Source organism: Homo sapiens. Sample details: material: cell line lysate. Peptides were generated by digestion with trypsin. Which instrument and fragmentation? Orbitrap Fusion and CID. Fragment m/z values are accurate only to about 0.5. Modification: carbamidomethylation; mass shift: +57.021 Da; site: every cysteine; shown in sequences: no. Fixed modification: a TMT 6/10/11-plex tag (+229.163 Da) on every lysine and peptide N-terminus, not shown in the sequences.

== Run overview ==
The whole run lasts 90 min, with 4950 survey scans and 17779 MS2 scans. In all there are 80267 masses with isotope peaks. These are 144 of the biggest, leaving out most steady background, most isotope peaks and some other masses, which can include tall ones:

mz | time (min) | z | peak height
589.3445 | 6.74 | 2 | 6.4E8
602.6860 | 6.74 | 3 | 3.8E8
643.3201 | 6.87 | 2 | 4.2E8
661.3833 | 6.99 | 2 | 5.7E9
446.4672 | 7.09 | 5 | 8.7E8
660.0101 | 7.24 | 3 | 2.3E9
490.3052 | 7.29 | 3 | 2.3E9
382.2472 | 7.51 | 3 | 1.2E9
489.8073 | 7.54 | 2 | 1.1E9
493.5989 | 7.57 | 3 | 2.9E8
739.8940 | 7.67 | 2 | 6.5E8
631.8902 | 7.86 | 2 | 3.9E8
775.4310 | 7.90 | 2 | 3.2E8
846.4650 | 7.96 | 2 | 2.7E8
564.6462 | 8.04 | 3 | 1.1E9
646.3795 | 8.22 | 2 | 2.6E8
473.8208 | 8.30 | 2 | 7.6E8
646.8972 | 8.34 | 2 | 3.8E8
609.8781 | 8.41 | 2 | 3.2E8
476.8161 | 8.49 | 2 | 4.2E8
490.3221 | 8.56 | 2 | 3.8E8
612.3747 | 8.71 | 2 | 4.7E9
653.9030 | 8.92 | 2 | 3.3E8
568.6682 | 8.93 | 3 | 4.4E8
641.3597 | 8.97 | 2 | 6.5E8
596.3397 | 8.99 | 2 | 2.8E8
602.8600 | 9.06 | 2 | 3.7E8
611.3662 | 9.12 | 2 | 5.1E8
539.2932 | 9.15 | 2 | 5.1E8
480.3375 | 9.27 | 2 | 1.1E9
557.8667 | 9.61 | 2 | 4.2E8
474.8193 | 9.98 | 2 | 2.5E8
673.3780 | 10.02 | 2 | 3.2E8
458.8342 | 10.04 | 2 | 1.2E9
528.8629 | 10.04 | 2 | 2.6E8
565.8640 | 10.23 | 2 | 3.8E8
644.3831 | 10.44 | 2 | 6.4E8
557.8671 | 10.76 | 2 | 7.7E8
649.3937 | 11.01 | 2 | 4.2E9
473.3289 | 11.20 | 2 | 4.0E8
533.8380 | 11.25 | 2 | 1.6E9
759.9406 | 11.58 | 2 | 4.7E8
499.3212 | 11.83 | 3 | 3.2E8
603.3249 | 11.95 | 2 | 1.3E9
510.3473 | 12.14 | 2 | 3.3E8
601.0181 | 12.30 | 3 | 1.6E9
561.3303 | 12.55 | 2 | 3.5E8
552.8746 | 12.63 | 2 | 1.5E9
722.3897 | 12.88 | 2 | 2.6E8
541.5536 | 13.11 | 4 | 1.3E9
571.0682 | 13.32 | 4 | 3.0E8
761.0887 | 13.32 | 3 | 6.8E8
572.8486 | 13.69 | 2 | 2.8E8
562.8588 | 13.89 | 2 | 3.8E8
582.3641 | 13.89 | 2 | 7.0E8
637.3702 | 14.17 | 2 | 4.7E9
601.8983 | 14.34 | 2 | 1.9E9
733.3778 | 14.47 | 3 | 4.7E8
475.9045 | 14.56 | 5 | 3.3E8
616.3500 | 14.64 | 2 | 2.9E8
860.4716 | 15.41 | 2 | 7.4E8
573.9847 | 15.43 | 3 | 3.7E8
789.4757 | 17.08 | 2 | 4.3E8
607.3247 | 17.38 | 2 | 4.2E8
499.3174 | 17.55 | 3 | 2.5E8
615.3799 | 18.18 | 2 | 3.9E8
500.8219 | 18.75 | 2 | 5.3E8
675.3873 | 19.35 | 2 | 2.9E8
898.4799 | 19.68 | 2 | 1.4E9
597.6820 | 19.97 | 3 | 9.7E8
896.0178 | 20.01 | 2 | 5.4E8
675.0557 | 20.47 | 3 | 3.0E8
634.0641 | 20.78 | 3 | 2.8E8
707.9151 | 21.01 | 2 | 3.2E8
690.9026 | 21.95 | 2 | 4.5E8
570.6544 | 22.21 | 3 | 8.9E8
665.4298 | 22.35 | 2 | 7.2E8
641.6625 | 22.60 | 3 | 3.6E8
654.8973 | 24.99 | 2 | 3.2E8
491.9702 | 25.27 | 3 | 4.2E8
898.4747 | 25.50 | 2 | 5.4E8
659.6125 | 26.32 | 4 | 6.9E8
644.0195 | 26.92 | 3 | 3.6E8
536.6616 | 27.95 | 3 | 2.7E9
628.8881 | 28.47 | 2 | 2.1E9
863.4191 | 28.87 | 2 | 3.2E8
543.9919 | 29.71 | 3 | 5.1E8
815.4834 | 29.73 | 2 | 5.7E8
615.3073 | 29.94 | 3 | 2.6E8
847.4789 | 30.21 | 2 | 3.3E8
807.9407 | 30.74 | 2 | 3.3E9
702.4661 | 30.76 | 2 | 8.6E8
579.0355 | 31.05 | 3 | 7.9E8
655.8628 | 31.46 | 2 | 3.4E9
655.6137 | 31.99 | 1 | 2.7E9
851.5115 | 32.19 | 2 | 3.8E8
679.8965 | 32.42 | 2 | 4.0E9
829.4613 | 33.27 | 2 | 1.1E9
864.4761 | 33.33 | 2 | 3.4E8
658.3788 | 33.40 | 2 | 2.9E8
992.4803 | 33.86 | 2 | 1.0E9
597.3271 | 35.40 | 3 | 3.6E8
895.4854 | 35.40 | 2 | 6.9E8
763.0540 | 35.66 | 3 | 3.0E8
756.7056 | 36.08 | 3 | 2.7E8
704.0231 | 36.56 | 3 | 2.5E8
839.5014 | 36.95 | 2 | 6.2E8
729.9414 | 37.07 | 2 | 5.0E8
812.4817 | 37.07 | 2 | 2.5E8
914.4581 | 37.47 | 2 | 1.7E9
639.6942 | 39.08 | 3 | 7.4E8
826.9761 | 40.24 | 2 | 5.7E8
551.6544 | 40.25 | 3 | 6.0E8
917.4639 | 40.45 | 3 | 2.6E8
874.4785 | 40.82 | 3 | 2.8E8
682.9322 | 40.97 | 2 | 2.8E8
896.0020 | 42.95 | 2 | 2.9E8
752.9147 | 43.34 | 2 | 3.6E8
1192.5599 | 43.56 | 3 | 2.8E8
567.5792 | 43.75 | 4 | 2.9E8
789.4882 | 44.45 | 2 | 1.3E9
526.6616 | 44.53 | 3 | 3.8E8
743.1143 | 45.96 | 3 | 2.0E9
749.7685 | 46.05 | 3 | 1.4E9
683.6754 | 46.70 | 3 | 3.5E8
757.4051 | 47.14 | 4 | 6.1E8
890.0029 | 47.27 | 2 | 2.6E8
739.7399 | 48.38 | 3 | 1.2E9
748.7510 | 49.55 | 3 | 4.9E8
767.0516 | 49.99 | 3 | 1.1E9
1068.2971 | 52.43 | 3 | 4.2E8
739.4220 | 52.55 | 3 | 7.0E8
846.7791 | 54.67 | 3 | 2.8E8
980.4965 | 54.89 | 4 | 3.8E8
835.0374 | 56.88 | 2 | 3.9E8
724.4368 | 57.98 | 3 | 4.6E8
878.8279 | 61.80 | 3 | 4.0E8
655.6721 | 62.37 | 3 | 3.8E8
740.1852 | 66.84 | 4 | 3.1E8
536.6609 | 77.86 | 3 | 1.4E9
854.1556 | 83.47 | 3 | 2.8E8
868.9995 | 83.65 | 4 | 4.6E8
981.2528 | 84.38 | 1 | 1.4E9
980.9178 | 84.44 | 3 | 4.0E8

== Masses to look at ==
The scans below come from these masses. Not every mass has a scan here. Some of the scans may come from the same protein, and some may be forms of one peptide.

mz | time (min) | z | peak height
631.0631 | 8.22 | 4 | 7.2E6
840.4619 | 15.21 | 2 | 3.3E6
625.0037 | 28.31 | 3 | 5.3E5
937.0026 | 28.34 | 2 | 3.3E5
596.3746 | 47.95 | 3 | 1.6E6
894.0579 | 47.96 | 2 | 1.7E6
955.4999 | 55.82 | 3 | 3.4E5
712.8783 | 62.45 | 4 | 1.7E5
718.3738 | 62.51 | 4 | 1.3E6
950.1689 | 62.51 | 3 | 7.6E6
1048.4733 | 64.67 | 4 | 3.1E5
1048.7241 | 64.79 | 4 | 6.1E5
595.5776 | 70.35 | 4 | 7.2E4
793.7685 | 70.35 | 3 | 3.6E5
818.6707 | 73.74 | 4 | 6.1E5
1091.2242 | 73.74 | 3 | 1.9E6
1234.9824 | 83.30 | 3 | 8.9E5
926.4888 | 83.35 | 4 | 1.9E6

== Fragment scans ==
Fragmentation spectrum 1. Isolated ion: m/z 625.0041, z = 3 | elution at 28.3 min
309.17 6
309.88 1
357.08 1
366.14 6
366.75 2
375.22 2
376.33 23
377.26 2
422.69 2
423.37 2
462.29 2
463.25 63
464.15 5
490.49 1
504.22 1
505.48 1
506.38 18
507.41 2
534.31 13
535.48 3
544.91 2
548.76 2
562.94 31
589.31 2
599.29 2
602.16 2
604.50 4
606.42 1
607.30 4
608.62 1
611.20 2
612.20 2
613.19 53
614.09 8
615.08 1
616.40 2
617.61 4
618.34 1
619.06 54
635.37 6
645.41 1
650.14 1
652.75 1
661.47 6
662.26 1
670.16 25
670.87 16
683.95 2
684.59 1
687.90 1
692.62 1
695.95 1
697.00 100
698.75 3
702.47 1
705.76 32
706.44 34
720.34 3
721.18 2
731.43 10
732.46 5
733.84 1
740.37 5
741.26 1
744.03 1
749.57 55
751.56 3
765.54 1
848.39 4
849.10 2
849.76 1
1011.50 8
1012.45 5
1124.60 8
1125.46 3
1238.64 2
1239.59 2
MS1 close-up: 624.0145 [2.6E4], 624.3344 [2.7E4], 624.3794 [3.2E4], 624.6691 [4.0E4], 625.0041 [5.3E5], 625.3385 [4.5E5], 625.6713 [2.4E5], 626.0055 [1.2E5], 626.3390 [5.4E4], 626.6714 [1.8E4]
Peak labels: 376.33 is y1, 463.25 is y2, 534.31 is y3, 635.37 is y4, 375.22 is y5++, 589.31 is b3, 720.34 is b4, 848.39 is b5, 1011.50 is b6, 506.38 is b6++, 1124.60 is b7, 562.94 is b7++, 1238.64 is b8, 670.16 is b9++, 705.76 is b10++, 731.43 is y5-H2O, 661.47 is b9-H2O++, 697.00 is b10-H2O++, 740.37 is b11-H2O++, 749.57 is b11++ or y5, 619.06 is precursor-H2O+++, 377.26 is y1 M+1, 464.15 is y2 M+1, 535.48 is y3 M+1, 721.18 is b4 M+1, 1012.45 is b6 M+1, 1125.46 is b7 M+1, 1239.59 is b8 M+1
Hits:
1) EMVMQYINTASK, 0.99

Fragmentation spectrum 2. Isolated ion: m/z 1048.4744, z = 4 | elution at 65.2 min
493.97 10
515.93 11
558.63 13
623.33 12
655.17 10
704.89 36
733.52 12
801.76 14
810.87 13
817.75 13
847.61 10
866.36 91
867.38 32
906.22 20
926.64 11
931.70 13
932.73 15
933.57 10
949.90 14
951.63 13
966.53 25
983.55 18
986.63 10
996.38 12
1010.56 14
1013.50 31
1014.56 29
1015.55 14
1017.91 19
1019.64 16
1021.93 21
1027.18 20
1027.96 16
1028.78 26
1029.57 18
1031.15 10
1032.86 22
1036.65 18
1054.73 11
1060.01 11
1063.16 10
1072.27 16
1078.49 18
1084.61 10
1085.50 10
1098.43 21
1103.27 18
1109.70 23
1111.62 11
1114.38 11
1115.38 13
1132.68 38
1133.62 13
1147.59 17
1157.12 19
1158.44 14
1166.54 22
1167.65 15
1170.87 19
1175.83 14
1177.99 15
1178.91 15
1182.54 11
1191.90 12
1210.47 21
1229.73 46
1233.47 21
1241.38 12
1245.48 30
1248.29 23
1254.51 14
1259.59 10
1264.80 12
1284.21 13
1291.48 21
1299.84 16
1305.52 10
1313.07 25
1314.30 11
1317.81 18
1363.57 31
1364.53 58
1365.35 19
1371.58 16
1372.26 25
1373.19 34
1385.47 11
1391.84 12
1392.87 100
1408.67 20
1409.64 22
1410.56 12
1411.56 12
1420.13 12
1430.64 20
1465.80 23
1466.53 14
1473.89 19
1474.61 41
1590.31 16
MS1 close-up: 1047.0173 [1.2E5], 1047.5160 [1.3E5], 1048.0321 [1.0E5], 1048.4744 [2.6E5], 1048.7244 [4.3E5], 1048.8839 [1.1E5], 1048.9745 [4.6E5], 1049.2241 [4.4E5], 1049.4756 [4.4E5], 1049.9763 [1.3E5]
Peak labels: 866.36 is y7, 1013.50 is y8, 1233.47 is y10, 1147.59 is y19++, 1363.57 is y23++, 1473.89 is y25++, 1132.68 is b8, 1245.48 is b9, 1408.67 is b10, 704.89 is b10++, 1465.80 is b11, 1371.58 is b22++, 867.38 is y7 M+1, 1133.62 is b8 M+1, 1409.64 is b10 M+1
Hits:
1) WENTGDAELYGPFTSAQMQTWVSEGYFPDGVYCR, 0.90

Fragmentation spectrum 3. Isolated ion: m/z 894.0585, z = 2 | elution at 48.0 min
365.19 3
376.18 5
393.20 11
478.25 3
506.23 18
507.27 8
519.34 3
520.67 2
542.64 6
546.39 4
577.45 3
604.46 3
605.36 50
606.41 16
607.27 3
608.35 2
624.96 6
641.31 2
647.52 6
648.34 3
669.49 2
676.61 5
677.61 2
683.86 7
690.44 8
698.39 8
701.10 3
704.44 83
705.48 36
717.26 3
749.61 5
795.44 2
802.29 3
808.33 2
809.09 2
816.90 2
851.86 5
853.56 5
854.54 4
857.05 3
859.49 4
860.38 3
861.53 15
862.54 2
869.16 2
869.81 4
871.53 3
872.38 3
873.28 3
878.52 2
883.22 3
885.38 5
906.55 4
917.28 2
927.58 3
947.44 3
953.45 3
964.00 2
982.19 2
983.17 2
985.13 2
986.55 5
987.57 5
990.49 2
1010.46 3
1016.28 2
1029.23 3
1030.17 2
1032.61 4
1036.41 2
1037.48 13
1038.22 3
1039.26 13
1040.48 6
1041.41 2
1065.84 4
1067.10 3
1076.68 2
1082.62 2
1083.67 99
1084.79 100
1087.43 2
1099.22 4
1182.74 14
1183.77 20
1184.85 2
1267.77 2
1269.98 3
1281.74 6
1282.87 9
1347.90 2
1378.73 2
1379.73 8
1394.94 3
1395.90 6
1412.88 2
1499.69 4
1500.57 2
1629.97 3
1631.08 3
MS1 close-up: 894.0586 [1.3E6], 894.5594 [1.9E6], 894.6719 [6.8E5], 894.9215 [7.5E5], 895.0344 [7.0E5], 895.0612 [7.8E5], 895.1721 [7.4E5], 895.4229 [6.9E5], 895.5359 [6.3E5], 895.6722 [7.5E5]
Peak labels: 376.18 is y1, 546.39 is y3, 647.52 is y4, 986.55 is y7, 1083.67 is y8, 1182.74 is y9, 1281.74 is y10, 1394.94 is y11, 698.39 is y11++, 393.20 is b1, 506.23 is b2, 605.36 is b3, 704.44 is b4, 871.53 is y6-H2O, 365.19 is a1, 478.25 is a2, 577.45 is a3, 507.27 is b2 M+1, 606.41 is b3 M+1, 648.34 is y4 M+1, 705.48 is b4 M+1
Hits:
1) YLVVPPLETGLK, 0.99

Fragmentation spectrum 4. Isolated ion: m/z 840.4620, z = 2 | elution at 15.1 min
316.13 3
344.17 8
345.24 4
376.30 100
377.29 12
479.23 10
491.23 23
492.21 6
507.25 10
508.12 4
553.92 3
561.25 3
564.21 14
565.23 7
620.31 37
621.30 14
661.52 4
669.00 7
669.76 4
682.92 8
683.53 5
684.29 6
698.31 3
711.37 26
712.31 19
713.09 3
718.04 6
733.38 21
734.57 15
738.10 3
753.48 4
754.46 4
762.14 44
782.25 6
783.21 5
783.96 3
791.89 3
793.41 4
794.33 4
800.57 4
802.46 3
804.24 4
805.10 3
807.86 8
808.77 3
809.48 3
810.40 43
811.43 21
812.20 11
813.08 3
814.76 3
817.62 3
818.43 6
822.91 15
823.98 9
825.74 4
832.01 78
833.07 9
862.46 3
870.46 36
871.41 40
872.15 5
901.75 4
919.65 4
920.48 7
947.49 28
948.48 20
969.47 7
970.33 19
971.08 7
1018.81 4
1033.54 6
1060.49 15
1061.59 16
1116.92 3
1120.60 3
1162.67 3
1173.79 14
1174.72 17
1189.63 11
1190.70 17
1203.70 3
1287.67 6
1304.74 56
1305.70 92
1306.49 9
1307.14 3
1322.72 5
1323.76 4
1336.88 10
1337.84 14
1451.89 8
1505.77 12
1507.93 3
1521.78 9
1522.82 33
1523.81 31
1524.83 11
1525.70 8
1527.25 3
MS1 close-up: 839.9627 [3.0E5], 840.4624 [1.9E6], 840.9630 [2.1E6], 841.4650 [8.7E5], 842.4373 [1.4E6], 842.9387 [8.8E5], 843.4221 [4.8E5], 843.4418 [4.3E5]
Peak labels: 376.30 is y1, 491.23 is y2, 620.31 is y3, 733.38 is y4, 870.46 is y5, 969.47 is y6, 1173.79 is y8, 1336.88 is y9, 669.00 is y9++, 344.17 is b1, 507.25 is b2, 564.21 is b3, 711.37 is b4, 810.40 is b5, 947.49 is b6, 1060.49 is b7, 1189.63 is b8, 1304.74 is b9, 793.41 is b5-NH3, 1287.67 is b9-NH3, 316.13 is a1, 479.23 is a2, 377.29 is y1 M+1, 492.21 is y2 M+1, 508.12 is b2 M+1, 565.23 is b3 M+1, 621.30 is y3 M+1, 811.43 is b5 M+1, 948.48 is b6 M+1
Hits:
1) NYGFVHIEDK, 0.99

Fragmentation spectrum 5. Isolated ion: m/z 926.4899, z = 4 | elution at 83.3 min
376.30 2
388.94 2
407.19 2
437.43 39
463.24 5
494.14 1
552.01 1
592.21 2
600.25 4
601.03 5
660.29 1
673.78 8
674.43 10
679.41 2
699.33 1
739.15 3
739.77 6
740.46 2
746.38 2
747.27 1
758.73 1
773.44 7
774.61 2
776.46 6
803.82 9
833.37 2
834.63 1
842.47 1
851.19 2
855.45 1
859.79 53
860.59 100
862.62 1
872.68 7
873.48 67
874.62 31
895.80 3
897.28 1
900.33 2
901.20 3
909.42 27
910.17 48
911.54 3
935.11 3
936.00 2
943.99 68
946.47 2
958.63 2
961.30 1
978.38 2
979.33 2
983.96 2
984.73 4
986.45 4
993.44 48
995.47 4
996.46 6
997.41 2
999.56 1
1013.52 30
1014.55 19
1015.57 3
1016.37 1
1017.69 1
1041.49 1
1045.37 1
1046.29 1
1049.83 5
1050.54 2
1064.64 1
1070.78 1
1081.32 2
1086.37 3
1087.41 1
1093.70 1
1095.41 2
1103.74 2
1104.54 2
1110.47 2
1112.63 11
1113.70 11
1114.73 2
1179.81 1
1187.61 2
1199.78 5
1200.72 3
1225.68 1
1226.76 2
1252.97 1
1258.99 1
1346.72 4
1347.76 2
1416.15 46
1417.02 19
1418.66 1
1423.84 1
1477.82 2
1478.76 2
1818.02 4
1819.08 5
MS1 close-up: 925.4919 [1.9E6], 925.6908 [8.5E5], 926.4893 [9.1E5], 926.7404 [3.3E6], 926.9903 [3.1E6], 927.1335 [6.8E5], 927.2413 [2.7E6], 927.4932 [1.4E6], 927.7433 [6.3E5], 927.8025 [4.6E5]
Peak labels: 463.24 is y2, 679.41 is y4, 776.46 is y5, 873.48 is y6, 437.43 is y6++, 986.45 is y7, 993.44 is y15++, 1049.83 is y16++, 1113.70 is y17++, 773.44 is b5, 860.59 is b6, 1199.78 is b9, 1346.72 is b10, 673.78 is b10++, 803.82 is b12++, 1818.02 is b14, 909.42 is b14++, 1103.74 is b17++, 1416.15 is b22++, 983.96 is y15-H2O++, 1013.52 is b16-H2O++, 774.61 is b5 M+1, 874.62 is y6 M+1, 1200.72 is b9 M+1, 1347.76 is b10 M+1, 1819.08 is b14 M+1
Hits:
1) ITSEISPELFMQLVPQYYFSNLPPSESK, 0.99

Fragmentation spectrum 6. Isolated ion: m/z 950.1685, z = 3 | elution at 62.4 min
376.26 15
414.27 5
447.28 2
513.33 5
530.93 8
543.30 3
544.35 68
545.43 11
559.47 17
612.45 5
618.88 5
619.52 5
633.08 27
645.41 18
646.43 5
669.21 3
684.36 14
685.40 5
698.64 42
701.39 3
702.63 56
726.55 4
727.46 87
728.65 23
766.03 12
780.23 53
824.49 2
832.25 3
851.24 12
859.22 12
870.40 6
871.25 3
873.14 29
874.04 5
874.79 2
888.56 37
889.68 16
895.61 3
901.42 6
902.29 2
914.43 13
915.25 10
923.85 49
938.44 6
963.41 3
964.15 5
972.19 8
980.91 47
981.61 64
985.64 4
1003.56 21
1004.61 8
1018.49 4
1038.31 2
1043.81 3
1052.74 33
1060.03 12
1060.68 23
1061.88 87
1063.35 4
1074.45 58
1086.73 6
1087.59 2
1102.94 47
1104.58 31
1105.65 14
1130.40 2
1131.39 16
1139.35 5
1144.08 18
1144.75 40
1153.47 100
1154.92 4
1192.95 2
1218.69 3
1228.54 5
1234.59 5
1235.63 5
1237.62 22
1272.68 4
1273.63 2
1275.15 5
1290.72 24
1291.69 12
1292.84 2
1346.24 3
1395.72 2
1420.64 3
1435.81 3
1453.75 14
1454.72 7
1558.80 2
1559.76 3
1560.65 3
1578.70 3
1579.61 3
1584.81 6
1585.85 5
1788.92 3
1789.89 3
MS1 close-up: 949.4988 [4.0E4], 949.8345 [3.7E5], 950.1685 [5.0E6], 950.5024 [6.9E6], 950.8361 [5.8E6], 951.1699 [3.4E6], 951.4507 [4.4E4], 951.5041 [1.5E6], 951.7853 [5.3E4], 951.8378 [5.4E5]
Peak labels: 376.26 is y1, 447.28 is y2, 544.35 is y3, 645.41 is y4, 702.63 is y5, 888.56 is y6, 1003.56 is y7, 1104.58 is y8, 1290.72 is y9, 1453.75 is y10, 1584.81 is y11, 1788.92 is y13, 963.41 is y14++, 1061.88 is y16++, 414.27 is b2, 513.33 is b3, 612.45 is b4, 824.49 is b6, 1060.68 is b8, 530.93 is b8++, 559.47 is b9++, 633.08 is b10++, 1395.72 is b11, 698.64 is b11++, 1558.80 is b12, 780.23 is b12++, 873.14 is b13++, 923.85 is b14++, 980.91 is b15++, 1074.45 is b16++, 1102.94 is b17++, 1153.47 is b18++, 684.36 is y5-H2O, 985.64 is y7-H2O, 1272.68 is y9-H2O, 1052.74 is y16-H2O++, 914.43 is b14-H2O++, 972.19 is b15-H2O++, 1144.08 is b18-H2O++, 727.46 is b5 or y10++, 545.43 is y3 M+1, 646.43 is y4 M+1, 889.68 is y6 M+1, 1004.61 is y7 M+1, 1105.65 is y8 M+1, 1291.69 is y9 M+1, 1454.72 is y10 M+1, 1559.76 is b12 M+1, 1585.85 is y11 M+1, 1789.89 is y13 M+1
Hits:
1) AIVVDPVHGFMYWTDWGTPAK, 0.99

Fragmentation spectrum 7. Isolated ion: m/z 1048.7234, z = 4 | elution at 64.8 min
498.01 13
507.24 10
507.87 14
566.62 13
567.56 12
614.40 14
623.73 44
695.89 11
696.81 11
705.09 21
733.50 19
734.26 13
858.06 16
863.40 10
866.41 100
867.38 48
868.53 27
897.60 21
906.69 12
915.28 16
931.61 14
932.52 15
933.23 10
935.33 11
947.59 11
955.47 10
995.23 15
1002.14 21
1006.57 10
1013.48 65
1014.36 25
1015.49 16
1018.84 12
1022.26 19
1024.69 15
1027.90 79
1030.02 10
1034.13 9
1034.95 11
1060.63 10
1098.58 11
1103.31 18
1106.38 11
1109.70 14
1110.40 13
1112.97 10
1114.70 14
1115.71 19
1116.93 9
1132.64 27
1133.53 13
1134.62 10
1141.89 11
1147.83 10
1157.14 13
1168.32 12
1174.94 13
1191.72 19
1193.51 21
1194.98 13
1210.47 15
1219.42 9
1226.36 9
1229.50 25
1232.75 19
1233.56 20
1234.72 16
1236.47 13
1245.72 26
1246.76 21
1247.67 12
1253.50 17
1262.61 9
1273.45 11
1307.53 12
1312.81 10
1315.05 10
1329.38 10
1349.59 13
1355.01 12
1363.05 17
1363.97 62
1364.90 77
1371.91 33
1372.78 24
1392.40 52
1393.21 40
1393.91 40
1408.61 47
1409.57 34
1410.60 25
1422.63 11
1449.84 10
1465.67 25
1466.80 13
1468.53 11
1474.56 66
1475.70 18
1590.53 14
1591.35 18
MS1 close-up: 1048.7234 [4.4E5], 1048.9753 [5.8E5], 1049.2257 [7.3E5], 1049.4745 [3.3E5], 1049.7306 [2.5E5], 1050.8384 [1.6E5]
Peak labels: 866.41 is y7, 1013.48 is y8, 1233.56 is y10, 1147.83 is y19++, 1315.05 is y22++, 1363.97 is y23++, 1392.40 is y24++, 932.52 is b6, 1132.64 is b8, 1245.72 is b9, 1408.61 is b10, 1465.67 is b11, 1114.70 is b18++, 1371.91 is b22++, 867.38 is y7 M+1, 1014.36 is y8 M+1, 1133.53 is b8 M+1, 1234.72 is y10 M+1, 1246.76 is b9 M+1, 1409.57 is b10 M+1, 1466.80 is b11 M+1
Hits:
1) WENTGDAELYGPFTSAQMQTWVSEGYFPDGVYCR at M+1, 0.65
2) WEN[Deamidated]TGDAELYGPFTSAQMQTWVSEGYFPDGVYCR, 0.10
3) WENTGDAELYGPFTSAQMQ[Deamidated]TWVSEGYFPDGVYCR, 0.05
4) WENTGDAELYGPFTSAQ[Deamidated]MQTWVSEGYFPDGVYCR, 0.05

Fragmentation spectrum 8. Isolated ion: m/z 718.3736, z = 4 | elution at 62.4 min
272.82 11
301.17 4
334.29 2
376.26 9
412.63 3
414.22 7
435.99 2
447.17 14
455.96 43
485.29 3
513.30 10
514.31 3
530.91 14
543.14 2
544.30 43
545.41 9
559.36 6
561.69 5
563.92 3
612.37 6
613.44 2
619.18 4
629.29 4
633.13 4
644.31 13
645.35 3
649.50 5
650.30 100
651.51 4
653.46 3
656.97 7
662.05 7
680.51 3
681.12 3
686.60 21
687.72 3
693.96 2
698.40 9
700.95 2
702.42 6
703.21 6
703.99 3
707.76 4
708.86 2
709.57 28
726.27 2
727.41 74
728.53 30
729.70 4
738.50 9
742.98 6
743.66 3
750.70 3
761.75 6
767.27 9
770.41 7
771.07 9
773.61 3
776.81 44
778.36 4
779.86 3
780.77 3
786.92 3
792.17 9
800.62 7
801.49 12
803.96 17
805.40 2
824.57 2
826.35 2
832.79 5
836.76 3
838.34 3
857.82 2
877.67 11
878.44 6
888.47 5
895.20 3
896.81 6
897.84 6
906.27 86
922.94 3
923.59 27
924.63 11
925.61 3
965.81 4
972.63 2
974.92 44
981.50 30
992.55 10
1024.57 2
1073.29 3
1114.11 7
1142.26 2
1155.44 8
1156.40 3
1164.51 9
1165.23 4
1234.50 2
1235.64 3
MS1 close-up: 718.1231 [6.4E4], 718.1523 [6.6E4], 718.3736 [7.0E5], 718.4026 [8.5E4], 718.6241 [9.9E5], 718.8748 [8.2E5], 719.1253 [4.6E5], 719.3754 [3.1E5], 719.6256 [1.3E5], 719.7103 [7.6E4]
Against scan 6, this peptide measures about 21.98 Da heavier. Shared peaks include scan 6's b8++, b11++, b12++, y1, y2, y3, y5 and y6. Moved by the same mass, divided by the ion's charge: that scan's b18++ to 1164.51.
Peak labels: 376.26 is y1, 447.17 is y2, 544.30 is y3, 272.82 is y3++, 702.42 is y5, 888.47 is y6, 738.50 is y10++, 803.96 is y11++, 877.67 is y12++, 906.27 is y13++, 974.92 is y14++, 650.30 is y14+++, 301.17 is b1, 414.22 is b2, 513.30 is b3, 612.37 is b4, 727.41 is b5, 824.57 is b6, 530.91 is b8++, 698.40 is b11++, 779.86 is b12++, 1164.51 is b18++, 771.07 is b12-H2O++, 485.29 is a3, 923.59 is b14++ or b7, 514.31 is b3 M+1, 545.41 is y3 M+1, 613.44 is b4 M+1, 728.53 is b5 M+1
Hits:
1) AIVVDPVHGFMYWTDWGTPAK + a sodium ion in place of a proton (+21.982 Da) (site open), 0.90

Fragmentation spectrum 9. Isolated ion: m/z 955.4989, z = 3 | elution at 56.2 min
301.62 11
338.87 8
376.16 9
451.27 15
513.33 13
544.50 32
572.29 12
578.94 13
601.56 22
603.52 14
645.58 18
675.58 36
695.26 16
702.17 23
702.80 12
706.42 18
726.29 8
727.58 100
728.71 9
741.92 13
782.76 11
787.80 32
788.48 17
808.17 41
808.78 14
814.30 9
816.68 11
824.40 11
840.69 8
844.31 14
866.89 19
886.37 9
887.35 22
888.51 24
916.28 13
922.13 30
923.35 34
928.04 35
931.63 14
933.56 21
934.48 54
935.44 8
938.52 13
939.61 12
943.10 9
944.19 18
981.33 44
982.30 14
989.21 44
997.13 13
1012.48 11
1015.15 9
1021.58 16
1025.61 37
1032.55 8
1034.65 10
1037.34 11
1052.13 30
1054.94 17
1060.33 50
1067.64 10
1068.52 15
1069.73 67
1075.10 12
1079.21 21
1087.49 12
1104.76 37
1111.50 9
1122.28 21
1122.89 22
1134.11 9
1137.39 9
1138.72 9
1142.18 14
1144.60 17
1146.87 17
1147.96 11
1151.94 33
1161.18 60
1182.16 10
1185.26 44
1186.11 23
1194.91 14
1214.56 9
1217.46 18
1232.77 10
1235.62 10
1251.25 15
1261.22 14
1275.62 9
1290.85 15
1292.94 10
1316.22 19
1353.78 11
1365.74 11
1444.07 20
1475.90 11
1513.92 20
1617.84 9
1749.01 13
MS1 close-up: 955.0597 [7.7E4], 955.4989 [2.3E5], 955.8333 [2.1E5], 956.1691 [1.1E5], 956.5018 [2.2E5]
Against scan 6, the neutral mass is about 15.99 Da heavier. Recurring here: that scan's b3, b6, y1, y3, y4, y6, y8 and y9. Moved by the same mass, divided by the ion's charge: that scan's b11++ to 706.42, b12++ to 787.80, b14++ to 931.63, b15++ to 989.21, b18++ to 1161.18.
Peak labels: 376.16 is y1, 544.50 is y3, 645.58 is y4, 888.51 is y6, 1104.76 is y8, 1290.85 is y9, 1069.73 is y16++, 513.33 is b3, 824.40 is b6, 923.35 is b7, 706.42 is b11++, 787.80 is b12++, 931.63 is b14++, 989.21 is b15++, 1161.18 is b18++, 727.58 is y10++ or b5
Hits:
1) AIVVDPVHGFM[Oxidation]YWTDWGTPAK, 0.99

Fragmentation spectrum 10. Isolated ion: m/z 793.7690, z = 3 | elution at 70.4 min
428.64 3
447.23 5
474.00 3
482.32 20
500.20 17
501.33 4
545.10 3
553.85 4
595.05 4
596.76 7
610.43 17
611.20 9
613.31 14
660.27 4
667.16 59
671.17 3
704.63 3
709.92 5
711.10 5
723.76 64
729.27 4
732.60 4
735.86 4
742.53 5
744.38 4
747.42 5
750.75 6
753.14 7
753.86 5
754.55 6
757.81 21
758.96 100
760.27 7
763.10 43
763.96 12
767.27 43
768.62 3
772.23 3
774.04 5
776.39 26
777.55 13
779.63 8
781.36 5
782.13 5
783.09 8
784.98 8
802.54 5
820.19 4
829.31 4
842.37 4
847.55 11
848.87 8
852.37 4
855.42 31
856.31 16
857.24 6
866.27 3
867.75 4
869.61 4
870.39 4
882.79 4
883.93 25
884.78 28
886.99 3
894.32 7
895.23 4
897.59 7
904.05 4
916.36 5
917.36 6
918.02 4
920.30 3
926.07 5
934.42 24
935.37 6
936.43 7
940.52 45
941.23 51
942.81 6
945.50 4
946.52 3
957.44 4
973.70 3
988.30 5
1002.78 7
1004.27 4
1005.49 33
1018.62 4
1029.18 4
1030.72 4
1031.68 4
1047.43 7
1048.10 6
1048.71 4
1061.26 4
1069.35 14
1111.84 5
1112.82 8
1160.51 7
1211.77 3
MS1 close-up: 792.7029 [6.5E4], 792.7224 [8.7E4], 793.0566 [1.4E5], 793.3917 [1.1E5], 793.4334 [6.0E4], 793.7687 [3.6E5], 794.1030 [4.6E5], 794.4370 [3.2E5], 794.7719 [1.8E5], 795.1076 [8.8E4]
Peak labels: 500.20 is y4, 613.31 is y5, 776.39 is y6, 847.55 is y7, 934.42 is y8, 1047.43 is y9, 1160.51 is y10, 763.10 is y14++, 855.42 is b5, 610.43 is b9++, 667.16 is b10++, 723.76 is b11++, 767.27 is b12++, 940.52 is b15++, 1005.49 is b16++, 1069.35 is b17++, 758.96 is b18+++, 883.93 is b14++ or y16-H2O++, 501.33 is y4 M+1, 777.55 is y6 M+1, 856.31 is b5 M+1, 935.37 is y8 M+1
Hits:
1) HLDFLPPGLLLSAYLEQHS, 0.99

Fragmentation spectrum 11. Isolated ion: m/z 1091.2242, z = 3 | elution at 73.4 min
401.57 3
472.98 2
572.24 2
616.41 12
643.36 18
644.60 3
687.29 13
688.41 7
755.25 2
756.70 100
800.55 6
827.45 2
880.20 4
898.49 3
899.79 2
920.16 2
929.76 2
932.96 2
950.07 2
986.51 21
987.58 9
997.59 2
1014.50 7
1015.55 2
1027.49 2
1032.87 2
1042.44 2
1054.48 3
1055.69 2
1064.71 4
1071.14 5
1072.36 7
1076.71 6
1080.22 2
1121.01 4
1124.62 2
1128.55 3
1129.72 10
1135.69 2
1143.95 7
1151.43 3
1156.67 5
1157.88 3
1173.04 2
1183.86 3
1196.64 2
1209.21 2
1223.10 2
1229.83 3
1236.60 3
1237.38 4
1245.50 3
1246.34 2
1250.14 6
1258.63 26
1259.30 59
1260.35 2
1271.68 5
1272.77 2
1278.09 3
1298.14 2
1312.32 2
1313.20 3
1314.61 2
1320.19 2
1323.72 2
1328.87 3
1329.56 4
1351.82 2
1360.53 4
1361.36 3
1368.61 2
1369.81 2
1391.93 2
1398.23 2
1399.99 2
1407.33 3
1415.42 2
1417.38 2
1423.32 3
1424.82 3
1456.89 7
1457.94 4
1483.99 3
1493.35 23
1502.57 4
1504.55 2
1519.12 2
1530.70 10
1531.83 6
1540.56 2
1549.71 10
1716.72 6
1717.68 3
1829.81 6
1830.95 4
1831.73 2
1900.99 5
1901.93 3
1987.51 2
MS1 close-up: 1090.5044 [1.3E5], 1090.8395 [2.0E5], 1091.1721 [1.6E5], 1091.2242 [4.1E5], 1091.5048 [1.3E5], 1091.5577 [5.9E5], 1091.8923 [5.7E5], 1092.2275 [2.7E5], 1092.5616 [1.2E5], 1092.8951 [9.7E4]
Peak labels: 616.41 is y5, 687.29 is y6, 800.55 is y7, 986.51 is y8, 1156.67 is y10, 1271.68 is y11, 1456.89 is y13, 1258.63 is y22++, 643.36 is b4, 756.70 is b5, 1064.71 is b8, 1135.69 is b9, 1236.60 is b20++, 1328.87 is b22++, 1549.71 is b26++, 688.41 is y6 M+1, 1272.77 is y11 M+1, 1457.94 is y13 M+1
Hits:
1) NEVAIPPNAYDESWGQDGIWIASQLLR, 0.99

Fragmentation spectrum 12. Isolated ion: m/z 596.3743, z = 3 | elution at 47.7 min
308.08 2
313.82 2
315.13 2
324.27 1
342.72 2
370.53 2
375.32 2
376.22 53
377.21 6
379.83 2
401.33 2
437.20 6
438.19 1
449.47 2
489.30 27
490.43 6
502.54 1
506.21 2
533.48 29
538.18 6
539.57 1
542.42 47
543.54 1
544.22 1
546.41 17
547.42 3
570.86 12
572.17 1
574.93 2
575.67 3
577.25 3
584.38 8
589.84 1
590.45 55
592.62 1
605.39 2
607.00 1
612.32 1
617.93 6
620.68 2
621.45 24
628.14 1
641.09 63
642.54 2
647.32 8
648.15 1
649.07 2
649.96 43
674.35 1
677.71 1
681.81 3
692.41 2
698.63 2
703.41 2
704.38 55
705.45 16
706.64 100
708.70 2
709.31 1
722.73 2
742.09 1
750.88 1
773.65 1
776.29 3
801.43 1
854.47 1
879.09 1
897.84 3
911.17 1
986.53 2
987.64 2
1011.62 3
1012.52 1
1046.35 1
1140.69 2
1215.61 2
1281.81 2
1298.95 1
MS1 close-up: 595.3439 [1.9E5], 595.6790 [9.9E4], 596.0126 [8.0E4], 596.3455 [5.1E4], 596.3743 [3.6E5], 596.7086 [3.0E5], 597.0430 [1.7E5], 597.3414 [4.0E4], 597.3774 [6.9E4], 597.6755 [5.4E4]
Same neutral mass as scan 3, at another charge and at about the same time. The peaks in common include that scan's b4, y1, y3 and y4.
Peak labels: 376.22 is y1, 489.30 is y2, 546.41 is y3, 647.32 is y4, 776.29 is y5, 542.42 is y8++, 704.38 is b4, 1011.62 is b7, 1140.69 is b8, 570.86 is b8++, 621.45 is b9++, 649.96 is b10++, 706.64 is b11++, 533.48 is y8-H2O++, 577.25 is a3, 641.09 is b10-H2O++ or y10++, 590.45 is precursor-H2O+++, 377.21 is y1 M+1, 490.43 is y2 M+1, 547.42 is y3 M+1, 648.15 is y4 M+1, 705.45 is b4 M+1, 1012.52 is b7 M+1
Hits:
1) YLVVPPLETGLK, 0.99

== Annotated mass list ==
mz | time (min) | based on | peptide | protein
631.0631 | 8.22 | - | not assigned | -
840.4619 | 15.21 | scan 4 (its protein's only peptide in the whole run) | NYGFVHIEDK | RBM4B (or a close relative) (rests on one peptide)
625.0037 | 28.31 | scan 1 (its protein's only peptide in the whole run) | EMVMQYINTASK | DIAPH3 (rests on one peptide)
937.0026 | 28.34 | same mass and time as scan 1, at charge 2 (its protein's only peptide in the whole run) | EMVMQYINTASK | DIAPH3 (rests on one peptide)
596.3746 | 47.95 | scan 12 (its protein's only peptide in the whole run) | YLVVPPLETGLK | FANCB (rests on one peptide)
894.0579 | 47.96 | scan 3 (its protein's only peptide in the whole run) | YLVVPPLETGLK | FANCB (rests on one peptide)
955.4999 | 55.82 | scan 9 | AIVVDPVHGFM[Oxidation]YWTDWGTPAK | LDLR
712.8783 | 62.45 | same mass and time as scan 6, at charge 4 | AIVVDPVHGFMYWTDWGTPAK | LDLR
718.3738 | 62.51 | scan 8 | AIVVDPVHGFMYWTDWGTPAK with a sodium ion in place of a proton (+21.982 Da) (unlocalised) | LDLR
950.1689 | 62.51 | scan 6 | AIVVDPVHGFMYWTDWGTPAK | LDLR
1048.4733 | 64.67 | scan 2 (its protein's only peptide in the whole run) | WENTGDAELYGPFTSAQMQTWVSEGYFPDGVYCR | CD2BP2 (rests on one peptide)
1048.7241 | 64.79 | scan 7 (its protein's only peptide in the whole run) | WENTGDAELYGPFTSAQMQTWVSEGYFPDGVYCR at M+1 (modification uncertain) | CD2BP2 (rests on one peptide)
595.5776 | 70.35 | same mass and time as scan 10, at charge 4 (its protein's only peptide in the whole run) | HLDFLPPGLLLSAYLEQHS | R3HDM4 (rests on one peptide)
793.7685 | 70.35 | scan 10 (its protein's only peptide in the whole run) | HLDFLPPGLLLSAYLEQHS | R3HDM4 (rests on one peptide)
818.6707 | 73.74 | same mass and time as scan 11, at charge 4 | NEVAIPPNAYDESWGQDGIWIASQLLR | TRAFD1
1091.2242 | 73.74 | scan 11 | NEVAIPPNAYDESWGQDGIWIASQLLR | TRAFD1
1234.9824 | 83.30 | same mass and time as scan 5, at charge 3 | ITSEISPELFMQLVPQYYFSNLPPSESK | DHX32
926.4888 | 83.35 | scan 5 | ITSEISPELFMQLVPQYYFSNLPPSESK | DHX32